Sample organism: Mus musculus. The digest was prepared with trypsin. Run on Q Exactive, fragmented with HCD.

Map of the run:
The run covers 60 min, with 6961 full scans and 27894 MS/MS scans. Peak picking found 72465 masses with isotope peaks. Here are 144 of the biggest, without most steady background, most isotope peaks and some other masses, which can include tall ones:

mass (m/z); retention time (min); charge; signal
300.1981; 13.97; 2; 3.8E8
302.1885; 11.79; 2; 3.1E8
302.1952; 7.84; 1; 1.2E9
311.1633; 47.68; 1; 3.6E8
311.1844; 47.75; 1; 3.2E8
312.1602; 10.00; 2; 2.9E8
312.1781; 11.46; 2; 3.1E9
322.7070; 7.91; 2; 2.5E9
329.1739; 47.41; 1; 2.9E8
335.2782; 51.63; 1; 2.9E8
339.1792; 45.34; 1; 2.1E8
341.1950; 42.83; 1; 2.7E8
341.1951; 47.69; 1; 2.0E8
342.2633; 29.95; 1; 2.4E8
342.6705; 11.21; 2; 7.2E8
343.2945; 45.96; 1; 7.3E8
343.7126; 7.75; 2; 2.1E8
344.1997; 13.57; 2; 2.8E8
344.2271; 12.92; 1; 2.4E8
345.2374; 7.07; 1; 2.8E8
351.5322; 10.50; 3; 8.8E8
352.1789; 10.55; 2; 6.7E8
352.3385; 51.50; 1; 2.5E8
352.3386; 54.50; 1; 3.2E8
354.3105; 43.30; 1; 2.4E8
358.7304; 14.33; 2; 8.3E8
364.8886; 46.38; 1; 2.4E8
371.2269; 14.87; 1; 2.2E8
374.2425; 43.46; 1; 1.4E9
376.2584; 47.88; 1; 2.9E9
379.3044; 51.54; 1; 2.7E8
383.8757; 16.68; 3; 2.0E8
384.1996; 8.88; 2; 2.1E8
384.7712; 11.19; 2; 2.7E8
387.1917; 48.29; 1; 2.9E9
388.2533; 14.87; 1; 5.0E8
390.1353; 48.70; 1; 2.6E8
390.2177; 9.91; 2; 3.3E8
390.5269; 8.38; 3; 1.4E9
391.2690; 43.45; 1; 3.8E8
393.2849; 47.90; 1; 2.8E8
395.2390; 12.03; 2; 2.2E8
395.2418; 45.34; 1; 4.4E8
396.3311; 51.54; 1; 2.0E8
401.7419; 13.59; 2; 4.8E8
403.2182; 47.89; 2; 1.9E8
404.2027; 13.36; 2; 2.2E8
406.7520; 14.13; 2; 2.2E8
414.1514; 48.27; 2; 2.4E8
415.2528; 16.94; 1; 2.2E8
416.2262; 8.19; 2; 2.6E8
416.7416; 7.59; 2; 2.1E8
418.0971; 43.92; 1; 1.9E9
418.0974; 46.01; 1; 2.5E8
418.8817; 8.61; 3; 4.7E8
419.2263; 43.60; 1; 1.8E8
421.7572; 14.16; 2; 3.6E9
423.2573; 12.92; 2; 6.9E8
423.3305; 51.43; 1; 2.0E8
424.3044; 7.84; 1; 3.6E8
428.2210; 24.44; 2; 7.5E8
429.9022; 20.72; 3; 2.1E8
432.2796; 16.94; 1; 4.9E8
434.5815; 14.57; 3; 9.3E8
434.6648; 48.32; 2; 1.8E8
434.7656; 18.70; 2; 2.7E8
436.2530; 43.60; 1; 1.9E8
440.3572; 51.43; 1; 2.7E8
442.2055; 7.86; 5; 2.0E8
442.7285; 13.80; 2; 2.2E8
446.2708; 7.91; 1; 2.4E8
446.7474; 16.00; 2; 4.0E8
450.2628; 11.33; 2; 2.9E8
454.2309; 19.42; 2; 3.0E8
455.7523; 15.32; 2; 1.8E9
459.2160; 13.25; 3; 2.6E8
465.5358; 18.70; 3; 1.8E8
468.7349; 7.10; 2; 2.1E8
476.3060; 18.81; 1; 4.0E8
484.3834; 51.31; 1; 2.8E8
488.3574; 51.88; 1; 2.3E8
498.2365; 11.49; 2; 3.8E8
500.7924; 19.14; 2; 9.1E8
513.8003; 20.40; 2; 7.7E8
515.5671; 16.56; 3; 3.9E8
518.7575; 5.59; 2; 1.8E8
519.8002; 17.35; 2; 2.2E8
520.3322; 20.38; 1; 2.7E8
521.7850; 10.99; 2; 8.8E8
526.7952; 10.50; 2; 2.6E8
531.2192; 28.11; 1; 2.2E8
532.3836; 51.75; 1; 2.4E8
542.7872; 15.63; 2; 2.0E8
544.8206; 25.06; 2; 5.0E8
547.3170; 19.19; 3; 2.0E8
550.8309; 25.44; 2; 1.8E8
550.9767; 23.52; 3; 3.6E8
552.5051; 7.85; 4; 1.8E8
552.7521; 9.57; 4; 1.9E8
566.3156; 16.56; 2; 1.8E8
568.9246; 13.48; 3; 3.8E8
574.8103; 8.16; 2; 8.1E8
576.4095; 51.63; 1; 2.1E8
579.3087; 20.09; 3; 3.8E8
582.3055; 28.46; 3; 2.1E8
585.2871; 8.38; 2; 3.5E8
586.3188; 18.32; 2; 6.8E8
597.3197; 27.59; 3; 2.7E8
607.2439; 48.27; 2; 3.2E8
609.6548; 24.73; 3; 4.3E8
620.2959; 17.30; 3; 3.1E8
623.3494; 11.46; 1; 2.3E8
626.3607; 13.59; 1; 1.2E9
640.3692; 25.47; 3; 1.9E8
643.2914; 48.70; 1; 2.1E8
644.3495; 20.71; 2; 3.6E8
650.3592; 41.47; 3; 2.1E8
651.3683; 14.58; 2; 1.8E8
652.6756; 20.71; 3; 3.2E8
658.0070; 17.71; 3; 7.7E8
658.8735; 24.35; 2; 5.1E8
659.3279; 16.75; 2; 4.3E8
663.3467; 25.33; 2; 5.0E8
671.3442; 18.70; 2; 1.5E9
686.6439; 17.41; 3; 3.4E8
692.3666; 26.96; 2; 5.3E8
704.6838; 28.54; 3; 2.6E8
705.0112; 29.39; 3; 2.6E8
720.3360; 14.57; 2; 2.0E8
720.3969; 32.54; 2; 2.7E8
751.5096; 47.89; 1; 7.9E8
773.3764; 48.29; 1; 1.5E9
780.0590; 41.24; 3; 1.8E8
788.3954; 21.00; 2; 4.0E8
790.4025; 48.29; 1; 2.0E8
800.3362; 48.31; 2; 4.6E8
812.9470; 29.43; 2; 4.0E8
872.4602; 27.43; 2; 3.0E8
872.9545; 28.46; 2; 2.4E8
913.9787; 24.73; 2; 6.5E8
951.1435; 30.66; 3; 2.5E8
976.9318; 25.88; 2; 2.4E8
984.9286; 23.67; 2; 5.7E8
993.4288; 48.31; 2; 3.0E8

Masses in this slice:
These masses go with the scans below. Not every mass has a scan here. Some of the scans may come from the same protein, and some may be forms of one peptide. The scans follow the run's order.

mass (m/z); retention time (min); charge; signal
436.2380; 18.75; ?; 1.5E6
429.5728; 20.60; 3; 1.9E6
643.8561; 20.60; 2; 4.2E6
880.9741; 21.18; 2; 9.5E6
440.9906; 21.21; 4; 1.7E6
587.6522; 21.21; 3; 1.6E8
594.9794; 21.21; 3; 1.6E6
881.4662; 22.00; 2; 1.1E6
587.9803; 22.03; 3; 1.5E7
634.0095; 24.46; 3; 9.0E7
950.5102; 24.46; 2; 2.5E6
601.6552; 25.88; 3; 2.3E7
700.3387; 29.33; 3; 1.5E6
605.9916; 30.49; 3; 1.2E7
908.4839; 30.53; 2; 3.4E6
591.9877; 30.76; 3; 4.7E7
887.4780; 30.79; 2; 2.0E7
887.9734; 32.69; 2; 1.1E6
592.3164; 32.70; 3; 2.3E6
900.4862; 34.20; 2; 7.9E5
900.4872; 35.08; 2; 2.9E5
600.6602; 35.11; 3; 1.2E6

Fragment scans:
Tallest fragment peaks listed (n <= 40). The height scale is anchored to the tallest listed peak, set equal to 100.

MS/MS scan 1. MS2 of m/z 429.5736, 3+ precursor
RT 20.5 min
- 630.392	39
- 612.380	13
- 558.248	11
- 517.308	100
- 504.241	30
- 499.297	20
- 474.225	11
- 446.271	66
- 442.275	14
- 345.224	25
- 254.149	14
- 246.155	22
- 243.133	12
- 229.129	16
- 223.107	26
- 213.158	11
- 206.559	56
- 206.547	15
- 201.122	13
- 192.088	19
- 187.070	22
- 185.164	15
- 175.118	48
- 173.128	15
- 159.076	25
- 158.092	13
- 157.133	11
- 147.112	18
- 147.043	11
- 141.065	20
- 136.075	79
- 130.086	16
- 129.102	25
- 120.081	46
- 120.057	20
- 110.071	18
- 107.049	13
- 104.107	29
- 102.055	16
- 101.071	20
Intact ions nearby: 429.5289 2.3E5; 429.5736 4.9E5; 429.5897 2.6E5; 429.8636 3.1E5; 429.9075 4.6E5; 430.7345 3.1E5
Suggested sequence: GEQAATVLATVAR
Assignment confidence: 99%
Runners-up: n/a
Protein: Methylcrotonoyl-CoA carboxylase beta chain, mitochondrial (Mccc2, Q3ULD5)
Ions assigned: 101.071 Q immonium, 102.055 E immonium, 158.092 y1-NH3, 159.076 a2, 173.128 TV-CO internal, 175.118 y1, 185.164 VL-CO internal, 187.070 b2, 201.122 TV internal, 213.158 VL internal, 229.129 y2-NH3, 246.155 y2, 345.224 y3, 442.275 y9-H2O++, 446.271 y4, 499.297 y5-H2O, 517.308 y5, 558.248 b6, 612.380 y6-H2O, 630.392 y6

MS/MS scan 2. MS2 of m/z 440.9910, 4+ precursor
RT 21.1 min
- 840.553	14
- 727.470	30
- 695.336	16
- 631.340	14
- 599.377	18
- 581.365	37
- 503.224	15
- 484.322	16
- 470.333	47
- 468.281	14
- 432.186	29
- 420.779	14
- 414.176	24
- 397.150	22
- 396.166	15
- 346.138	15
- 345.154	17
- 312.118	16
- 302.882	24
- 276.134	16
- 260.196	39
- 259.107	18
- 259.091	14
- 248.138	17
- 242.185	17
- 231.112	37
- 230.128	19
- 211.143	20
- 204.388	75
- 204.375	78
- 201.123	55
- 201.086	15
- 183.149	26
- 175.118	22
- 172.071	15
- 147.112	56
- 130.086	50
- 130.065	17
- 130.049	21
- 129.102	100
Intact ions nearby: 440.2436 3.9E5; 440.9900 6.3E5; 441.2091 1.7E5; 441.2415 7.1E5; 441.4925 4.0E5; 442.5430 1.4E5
Suggested sequence: QFSSAEEAALKEPIIK
Assignment confidence: 90%
Runners-up: n/a
Protein: Methylcrotonoyl-CoA carboxylase beta chain, mitochondrial (Mccc2, Q3ULD5)
Ions assigned: 129.102 y1-H2O, 130.086 y1-NH3, 147.112 y1, 242.185 y2-H2O, 248.138 a2, 259.107 b2-NH3, 260.196 y2, 276.134 b2, 345.154 b3-H2O, 346.138 b3-NH3, 420.779 y7++, 432.186 b4-H2O, 468.281 LKEP internal, 470.333 y4, 503.224 b5-H2O, 581.365 y5-H2O, 599.377 y5, 727.470 y6, 840.553 y7

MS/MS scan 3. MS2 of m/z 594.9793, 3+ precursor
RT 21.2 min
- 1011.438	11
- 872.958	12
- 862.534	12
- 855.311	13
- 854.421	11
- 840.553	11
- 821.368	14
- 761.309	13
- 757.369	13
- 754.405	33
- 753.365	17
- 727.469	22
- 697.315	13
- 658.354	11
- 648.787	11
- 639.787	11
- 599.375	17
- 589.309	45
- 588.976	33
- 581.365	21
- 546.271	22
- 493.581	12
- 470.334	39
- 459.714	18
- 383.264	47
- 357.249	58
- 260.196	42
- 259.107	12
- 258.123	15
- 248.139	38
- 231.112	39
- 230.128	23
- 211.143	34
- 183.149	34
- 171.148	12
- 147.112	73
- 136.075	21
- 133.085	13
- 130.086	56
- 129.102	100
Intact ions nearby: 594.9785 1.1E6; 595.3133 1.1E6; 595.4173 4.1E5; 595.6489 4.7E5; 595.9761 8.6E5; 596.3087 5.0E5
Suggested sequence: QFSSAEEAALKEPIIK with a sodium ion in place of a proton (+21.982 Da); the site is not settled
Assignment confidence: 40%
Runners-up: n/a
Protein: Methylcrotonoyl-CoA carboxylase beta chain, mitochondrial (Mccc2, Q3ULD5), if the peptide is right
Ions assigned: 129.102 y1-H2O, 130.086 y1-NH3, 147.112 y1, 183.149 PI-CO internal, 211.143 PI internal, 248.139 a2, 258.123 b2-H2O, 259.107 b2-NH3, 260.196 y2, 470.334 y4, 581.365 y5-H2O, 588.976 prec-H2O+++, 589.309 prec-H2O+++ 13C, 599.375 y5, 648.787 b12-NH3++, 697.315 b13-NH3++, 727.469 y6, 753.365 b14-H2O++, 754.405 y14++, 840.553 y7, 855.311 b8-NH3

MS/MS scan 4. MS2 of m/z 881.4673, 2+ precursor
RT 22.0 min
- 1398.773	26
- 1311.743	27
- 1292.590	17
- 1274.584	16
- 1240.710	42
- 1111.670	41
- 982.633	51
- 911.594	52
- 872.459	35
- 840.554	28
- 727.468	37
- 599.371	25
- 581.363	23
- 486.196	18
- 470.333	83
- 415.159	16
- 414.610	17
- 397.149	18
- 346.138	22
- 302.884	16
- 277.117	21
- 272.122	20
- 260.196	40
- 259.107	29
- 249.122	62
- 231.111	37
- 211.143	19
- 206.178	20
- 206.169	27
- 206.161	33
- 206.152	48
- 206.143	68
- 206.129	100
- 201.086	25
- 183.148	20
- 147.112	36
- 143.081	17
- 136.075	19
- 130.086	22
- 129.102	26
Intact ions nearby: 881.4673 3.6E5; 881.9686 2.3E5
Compared with scan 2, this peptide measures about 0.99 Da heavier. The peaks in common include scan 2's y1, y2, y4, y5, y6 and y7. Moved by the same mass: that scan's b2 to 277.117.
Suggested sequence: Q(+0.98)FSSAEEAALKEPIIK
Assignment confidence: 99%
Runners-up: n/a
Protein: Methylcrotonoyl-CoA carboxylase beta chain, mitochondrial (Mccc2, Q3ULD5)
Ions assigned: 129.102 y1-H2O, 130.086 y1-NH3, 143.081 AA internal, 147.112 y1, 183.148 PI-CO internal, 201.086 AE internal, 211.143 PI internal, 249.122 a2, 259.107 b2-H2O, 260.196 y2, 272.122 EAA internal, 277.117 b2, 346.138 b3-H2O, 470.333 y4, 581.363 y5-H2O, 599.371 y5, 727.468 y6, 840.554 y7, 872.459 prec-H2O++, 911.594 y8, 982.633 y9, 1111.670 y10, 1240.710 y11, 1274.584 b12-H2O, 1292.590 b12, 1311.743 y12, 1398.773 y13

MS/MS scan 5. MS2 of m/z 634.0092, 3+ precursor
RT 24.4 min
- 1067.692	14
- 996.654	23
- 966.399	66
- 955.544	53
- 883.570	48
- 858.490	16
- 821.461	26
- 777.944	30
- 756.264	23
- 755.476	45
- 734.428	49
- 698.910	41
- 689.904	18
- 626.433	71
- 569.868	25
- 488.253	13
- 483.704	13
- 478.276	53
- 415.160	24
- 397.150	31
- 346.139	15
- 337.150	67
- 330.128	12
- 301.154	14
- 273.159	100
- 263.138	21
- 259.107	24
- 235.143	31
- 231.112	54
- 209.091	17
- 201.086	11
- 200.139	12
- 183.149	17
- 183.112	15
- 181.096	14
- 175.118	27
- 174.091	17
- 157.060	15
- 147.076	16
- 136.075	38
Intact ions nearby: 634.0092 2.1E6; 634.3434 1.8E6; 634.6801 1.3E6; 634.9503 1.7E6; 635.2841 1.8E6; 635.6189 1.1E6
Suggested sequence: (-17.03)-QFSSAEEAALKEPIIKR
Assignment confidence: 99%
Runners-up: n/a
Protein: Methylcrotonoyl-CoA carboxylase beta chain, mitochondrial (Mccc2, Q3ULD5)
Ions assigned: 175.118 y1, 200.139 y3-NH3++, 201.086 AE internal, 231.112 a2, 259.107 b2, 330.128 AEE internal, 346.139 b3, 415.160 b4-H2O, 569.868 y10++, 626.433 y5, 689.904 y12-H2O++, 698.910 y12++, 734.428 y13++, 755.476 y6, 777.944 y14++, 821.461 y15++, 883.570 y7, 996.654 y8, 1067.692 y9

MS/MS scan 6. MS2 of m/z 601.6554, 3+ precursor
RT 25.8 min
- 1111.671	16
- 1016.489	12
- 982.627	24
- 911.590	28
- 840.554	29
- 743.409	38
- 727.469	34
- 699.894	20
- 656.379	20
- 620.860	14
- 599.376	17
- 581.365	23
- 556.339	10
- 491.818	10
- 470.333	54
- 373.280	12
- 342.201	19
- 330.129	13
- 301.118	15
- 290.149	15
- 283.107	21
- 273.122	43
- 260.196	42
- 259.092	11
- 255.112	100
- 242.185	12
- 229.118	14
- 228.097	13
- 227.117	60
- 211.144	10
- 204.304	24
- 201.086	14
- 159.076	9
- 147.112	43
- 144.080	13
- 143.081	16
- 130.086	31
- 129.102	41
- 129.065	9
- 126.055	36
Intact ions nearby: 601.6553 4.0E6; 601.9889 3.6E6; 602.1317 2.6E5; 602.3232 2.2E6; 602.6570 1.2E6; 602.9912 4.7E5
Against scan 2, the neutral mass is about 42.01 Da heavier. Shared peaks include scan 2's y1, y2, y4, y5, y6 and y7.
Suggested sequence: (+42.01)-QFSSAEEAALKEPIIK
Assignment confidence: 70%
Runners-up: n/a
Protein: Methylcrotonoyl-CoA carboxylase beta chain, mitochondrial (Mccc2, Q3ULD5), if the peptide is right
Ions assigned: 129.102 y1-H2O, 130.086 y1-NH3, 143.081 a1, 147.112 y1, 159.076 SA internal, 201.086 AE internal, 211.144 PI internal, 242.185 y2-H2O, 259.092 EE internal, 260.196 y2, 290.149 a2, 301.118 b2-NH3, 330.129 AEE internal, 373.280 y3, 470.333 y4, 491.818 y9++, 556.339 y10++, 581.365 y5-H2O, 599.376 y5, 620.860 y11++, 656.379 y12++, 699.894 y13++, 727.469 y6, 743.409 y14++, 840.554 y7, 911.590 y8, 982.627 y9, 1111.671 y10

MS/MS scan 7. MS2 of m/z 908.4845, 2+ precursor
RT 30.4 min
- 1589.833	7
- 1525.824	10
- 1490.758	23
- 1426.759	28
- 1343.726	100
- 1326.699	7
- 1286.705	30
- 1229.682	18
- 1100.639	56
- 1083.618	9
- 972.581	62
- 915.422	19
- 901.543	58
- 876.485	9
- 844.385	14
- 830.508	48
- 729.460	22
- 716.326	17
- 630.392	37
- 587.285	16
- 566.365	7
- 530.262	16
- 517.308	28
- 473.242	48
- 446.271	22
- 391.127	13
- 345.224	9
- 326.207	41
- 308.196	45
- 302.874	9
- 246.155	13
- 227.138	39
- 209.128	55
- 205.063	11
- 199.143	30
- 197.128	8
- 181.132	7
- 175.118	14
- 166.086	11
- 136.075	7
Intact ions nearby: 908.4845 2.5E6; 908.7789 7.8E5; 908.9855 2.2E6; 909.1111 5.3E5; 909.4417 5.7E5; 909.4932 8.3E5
Compared with scan 1, the neutral mass is about 529.26 Da heavier. The peaks in common include that scan's y1, y2, y3, y4, y5 and y6. Shifted by that mass: that scan's b2 to 716.326 (b7 here).
Suggested sequence: (+26.02)-ISVM(+15.99)GGEQAATVLATVAR
Assignment confidence: 90%
Runners-up: n/a
Protein: Methylcrotonoyl-CoA carboxylase beta chain, mitochondrial (Mccc2, Q3ULD5)
Ions assigned: 175.118 y1, 199.143 a2, 205.063 M(+15.99)G internal, 209.128 b2-H2O, 227.138 b2, 246.155 y2, 308.196 b3-H2O, 326.207 b3, 345.224 y3, 391.127 M(+15.99)GGE internal, 446.271 y4, 473.242 b4, 517.308 y5, 530.262 b5, 587.285 b6, 630.392 y6, 716.326 b7, 729.460 y7, 830.508 y8, 844.385 b8, 876.485 prec-CH4SO++, 901.543 y9, 915.422 b9, 972.581 y10, 1083.618 y11-NH3, 1100.639 y11, 1229.682 y12, 1286.705 y13, 1326.699 y14-NH3, 1343.726 y14, 1426.759 y15-CH4SO, 1490.758 y15, 1525.824 y16-CH4SO, 1589.833 y16

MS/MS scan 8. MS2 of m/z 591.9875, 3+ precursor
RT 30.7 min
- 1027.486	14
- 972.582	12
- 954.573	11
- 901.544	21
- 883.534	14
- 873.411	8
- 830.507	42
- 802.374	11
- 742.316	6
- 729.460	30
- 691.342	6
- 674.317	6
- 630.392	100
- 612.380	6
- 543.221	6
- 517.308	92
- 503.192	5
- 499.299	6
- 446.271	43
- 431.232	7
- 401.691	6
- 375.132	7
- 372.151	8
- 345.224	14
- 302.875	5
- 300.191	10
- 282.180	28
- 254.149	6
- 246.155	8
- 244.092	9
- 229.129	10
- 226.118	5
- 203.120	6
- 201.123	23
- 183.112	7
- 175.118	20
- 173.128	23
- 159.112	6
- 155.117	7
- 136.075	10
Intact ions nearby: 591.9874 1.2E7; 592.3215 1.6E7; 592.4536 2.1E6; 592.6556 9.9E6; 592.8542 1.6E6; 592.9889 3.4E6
Compared with scan 1, the neutral mass is about 487.24 Da heavier. The peaks in common include that scan's y1, y2, y3, y4, y5 and y6. Shifted by that mass: scan 1's b2 to 674.317 (b7 here).
Suggested sequence: ISVMGGEQAATVLATVAR
Assignment confidence: 99%
Runners-up: n/a
Protein: Methylcrotonoyl-CoA carboxylase beta chain, mitochondrial (Mccc2, Q3ULD5)
Ions assigned: 173.128 a2, 175.118 y1, 183.112 b2-H2O, 201.123 b2, 229.129 y2-NH3, 244.092 GGE internal, 246.155 y2, 282.180 b3-H2O, 300.191 b3, 345.224 y3, 372.151 GGEQ internal, 375.132 MGGE internal, 431.232 b4, 446.271 y4, 499.299 y5-H2O, 517.308 y5, 612.380 y6-H2O, 630.392 y6, 674.317 b7, 729.460 y7, 802.374 b8, 830.507 y8, 873.411 b9, 883.534 y9-H2O, 901.544 y9, 954.573 y10-H2O, 972.582 y10, 1027.486 b11-H2O

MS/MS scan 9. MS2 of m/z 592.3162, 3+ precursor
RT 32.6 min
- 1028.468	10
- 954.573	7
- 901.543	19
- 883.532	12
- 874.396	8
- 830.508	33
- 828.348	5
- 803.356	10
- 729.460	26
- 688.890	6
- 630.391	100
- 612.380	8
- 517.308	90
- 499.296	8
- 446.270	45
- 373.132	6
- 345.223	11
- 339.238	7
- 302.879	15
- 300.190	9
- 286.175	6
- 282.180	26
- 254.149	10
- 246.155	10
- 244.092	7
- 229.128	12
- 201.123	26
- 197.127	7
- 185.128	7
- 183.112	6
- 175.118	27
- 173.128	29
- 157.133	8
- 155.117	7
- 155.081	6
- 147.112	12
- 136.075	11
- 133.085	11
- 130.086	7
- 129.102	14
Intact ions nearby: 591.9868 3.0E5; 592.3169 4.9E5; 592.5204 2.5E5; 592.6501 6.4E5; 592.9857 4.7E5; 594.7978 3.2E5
Against scan 8, this peptide measures about 0.99 Da heavier. The peaks in common include that scan's y2, y3, y4, y5, y6, y7, y8 and y9. Moved by the same mass: scan 8's b8 to 803.356, b9 to 874.396.
Suggested sequence: ISVMGGEQ(+0.98)AATVLATVAR
Assignment confidence: 90%
Runners-up: n/a
Protein: Methylcrotonoyl-CoA carboxylase beta chain, mitochondrial (Mccc2, Q3ULD5)
Ions assigned: 157.133 LA-CO internal, 173.128 a2, 175.118 y1, 183.112 b2-H2O, 185.128 LA internal, 201.123 b2, 229.128 y2-NH3, 244.092 GGE internal, 246.155 y2, 282.180 b3-H2O, 286.175 LAT internal, 300.190 b3, 345.223 y3, 373.132 GGEQ(+0.98) internal, 446.270 y4, 499.296 y5-H2O, 517.308 y5, 612.380 y6-H2O, 630.391 y6, 729.460 y7, 803.356 b8, 830.508 y8, 874.396 b9, 883.532 y9-H2O, 901.543 y9, 954.573 y10-H2O, 1028.468 b11-H2O

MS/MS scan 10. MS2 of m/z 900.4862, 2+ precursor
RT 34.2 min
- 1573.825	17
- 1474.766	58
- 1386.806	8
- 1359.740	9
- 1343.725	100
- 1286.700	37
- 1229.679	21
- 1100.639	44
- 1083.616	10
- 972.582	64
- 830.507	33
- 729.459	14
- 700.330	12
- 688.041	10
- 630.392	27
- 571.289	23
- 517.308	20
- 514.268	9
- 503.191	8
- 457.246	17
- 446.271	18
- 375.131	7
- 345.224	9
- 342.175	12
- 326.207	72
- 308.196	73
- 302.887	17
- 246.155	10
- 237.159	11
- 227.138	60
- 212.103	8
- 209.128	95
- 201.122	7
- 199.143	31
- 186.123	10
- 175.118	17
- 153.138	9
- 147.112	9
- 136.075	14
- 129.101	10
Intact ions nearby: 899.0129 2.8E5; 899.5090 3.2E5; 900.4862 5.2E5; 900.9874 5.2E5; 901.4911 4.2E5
Relative to scan 7, this peptide measures about 16.00 Da lighter. Recurring here: that scan's y6, y7, y8, y10, y11, y12, y13 and y14. Moved by the same mass: scan 7's b4 to 457.246, b5 to 514.268, b6 to 571.289, b7 to 700.330, y15 to 1474.766.
Suggested sequence: (+26.02)-ISVMGGEQAATVLATVAR
Assignment confidence: 90%
Runners-up: n/a
Protein: Methylcrotonoyl-CoA carboxylase beta chain, mitochondrial (Mccc2, Q3ULD5)
Ions assigned: 175.118 y1, 199.143 a2, 201.122 TV internal, 209.128 b2-H2O, 227.138 b2, 246.155 y2, 308.196 b3-H2O, 326.207 b3, 345.224 y3, 375.131 MGGE internal, 446.271 y4, 457.246 b4, 514.268 b5, 517.308 y5, 571.289 b6, 630.392 y6, 700.330 b7, 729.459 y7, 830.507 y8, 972.582 y10, 1083.616 y11-NH3, 1100.639 y11, 1229.679 y12, 1286.700 y13, 1343.725 y14, 1474.766 y15, 1573.825 y16

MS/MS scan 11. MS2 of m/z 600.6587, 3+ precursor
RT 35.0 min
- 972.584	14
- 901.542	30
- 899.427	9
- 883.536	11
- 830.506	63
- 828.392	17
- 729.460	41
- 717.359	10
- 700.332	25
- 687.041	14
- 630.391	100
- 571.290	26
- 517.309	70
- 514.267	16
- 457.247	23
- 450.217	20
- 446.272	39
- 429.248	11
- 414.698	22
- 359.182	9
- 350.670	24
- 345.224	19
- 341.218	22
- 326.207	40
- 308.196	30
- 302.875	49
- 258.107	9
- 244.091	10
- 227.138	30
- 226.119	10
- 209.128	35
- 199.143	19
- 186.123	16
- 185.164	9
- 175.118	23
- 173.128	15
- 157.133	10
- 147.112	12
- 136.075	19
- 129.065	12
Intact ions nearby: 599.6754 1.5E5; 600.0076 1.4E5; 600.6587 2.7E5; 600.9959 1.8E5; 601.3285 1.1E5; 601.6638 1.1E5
The same neutral mass as scan 10, at another charge. Recurring here: that scan's y1, y3, y4, y5, y6, y7, y8 and y10.
Suggested sequence: (+26.02)-ISVMGGEQAATVLATVAR
Assignment confidence: 85%
Runners-up: n/a
Protein: Methylcrotonoyl-CoA carboxylase beta chain, mitochondrial (Mccc2, Q3ULD5)
Ions assigned: 175.118 y1, 199.143 a2, 209.128 b2-H2O, 227.138 b2, 244.091 GGE internal, 258.107 EQ internal, 308.196 b3-H2O, 326.207 b3, 345.224 y3, 429.248 y4-NH3, 446.272 y4, 457.247 b4, 514.267 b5, 517.309 y5, 571.290 b6, 630.391 y6, 700.332 b7, 729.460 y7, 828.392 b8, 830.506 y8, 883.536 y9-H2O, 899.427 b9, 901.542 y9, 972.584 y10

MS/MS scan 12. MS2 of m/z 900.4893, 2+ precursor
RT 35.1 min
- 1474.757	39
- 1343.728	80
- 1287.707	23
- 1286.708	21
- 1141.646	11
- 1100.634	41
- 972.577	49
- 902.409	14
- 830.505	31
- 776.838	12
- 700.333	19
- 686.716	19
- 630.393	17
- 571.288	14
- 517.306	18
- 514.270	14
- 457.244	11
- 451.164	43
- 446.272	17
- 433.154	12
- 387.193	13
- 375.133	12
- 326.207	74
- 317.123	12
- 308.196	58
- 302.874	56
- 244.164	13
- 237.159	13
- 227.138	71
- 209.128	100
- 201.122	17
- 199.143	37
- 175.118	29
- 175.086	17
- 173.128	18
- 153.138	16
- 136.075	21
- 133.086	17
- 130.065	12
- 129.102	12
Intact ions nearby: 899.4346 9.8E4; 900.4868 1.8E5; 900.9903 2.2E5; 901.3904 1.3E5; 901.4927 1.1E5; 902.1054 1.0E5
The same precursor as scan 10. Recurring here: scan 10's y5, y6, y8, y10, y11, y13, y14 and y15.
Suggested sequence: (+26.02)-ISVMGGEQAATVLATVAR
Assignment confidence: 90%
Runners-up: n/a
Protein: Methylcrotonoyl-CoA carboxylase beta chain, mitochondrial (Mccc2, Q3ULD5)
Ions assigned: 173.128 TV-CO internal, 175.118 y1, 199.143 a2, 201.122 TV internal, 209.128 b2-H2O, 227.138 b2, 308.196 b3-H2O, 326.207 b3, 375.133 MGGE internal, 446.272 y4, 457.244 b4, 514.270 b5, 517.306 y5, 571.288 b6, 630.393 y6, 700.333 b7, 830.505 y8, 972.577 y10, 1100.634 y11, 1286.708 y13, 1287.707 y13 13C, 1343.728 y14, 1474.757 y15

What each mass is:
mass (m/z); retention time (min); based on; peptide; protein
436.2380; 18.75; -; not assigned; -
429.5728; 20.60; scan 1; GEQAATVLATVAR; Mccc2
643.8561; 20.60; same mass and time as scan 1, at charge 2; GEQAATVLATVAR; Mccc2
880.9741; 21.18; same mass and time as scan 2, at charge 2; QFSSAEEAALKEPIIK; Mccc2
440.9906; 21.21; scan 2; QFSSAEEAALKEPIIK; Mccc2
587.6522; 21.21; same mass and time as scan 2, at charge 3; QFSSAEEAALKEPIIK; Mccc2
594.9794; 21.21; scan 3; QFSSAEEAALKEPIIK, carrying a sodium ion in place of a proton (+21.982 Da) at an undetermined site (only a guess); Mccc2, if the peptide is right
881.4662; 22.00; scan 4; Q(+0.98)FSSAEEAALKEPIIK; Mccc2
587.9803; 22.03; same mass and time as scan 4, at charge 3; Q(+0.98)FSSAEEAALKEPIIK; Mccc2
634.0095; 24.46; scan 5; (-17.03)-QFSSAEEAALKEPIIKR; Mccc2
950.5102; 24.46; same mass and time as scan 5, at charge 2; (-17.03)-QFSSAEEAALKEPIIKR; Mccc2
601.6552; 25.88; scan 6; (+42.01)-QFSSAEEAALKEPIIK (uncertain); Mccc2, if the peptide is right
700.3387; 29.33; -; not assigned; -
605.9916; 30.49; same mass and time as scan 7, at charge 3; (+26.02)-ISVM(+15.99)GGEQAATVLATVAR; Mccc2
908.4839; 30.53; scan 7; (+26.02)-ISVM(+15.99)GGEQAATVLATVAR; Mccc2
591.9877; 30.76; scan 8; ISVMGGEQAATVLATVAR; Mccc2
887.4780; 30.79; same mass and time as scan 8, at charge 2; ISVMGGEQAATVLATVAR; Mccc2
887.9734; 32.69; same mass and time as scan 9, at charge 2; ISVMGGEQ(+0.98)AATVLATVAR; Mccc2
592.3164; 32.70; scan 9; ISVMGGEQ(+0.98)AATVLATVAR; Mccc2
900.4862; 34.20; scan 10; (+26.02)-ISVMGGEQAATVLATVAR; Mccc2
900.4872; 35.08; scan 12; (+26.02)-ISVMGGEQAATVLATVAR; Mccc2
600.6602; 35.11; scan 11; (+26.02)-ISVMGGEQAATVLATVAR; Mccc2

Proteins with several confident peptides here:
- Scans 1, 2, 4, 5, 7, 8, 9, 10, 11 and 12: 4 peptides of Methylcrotonoyl-CoA carboxylase beta chain, mitochondrial (Mccc2, Q3ULD5). These scans cover residues 470-487 and 496-512 of its 563 residues. Scans 3 and 6 may belong here too.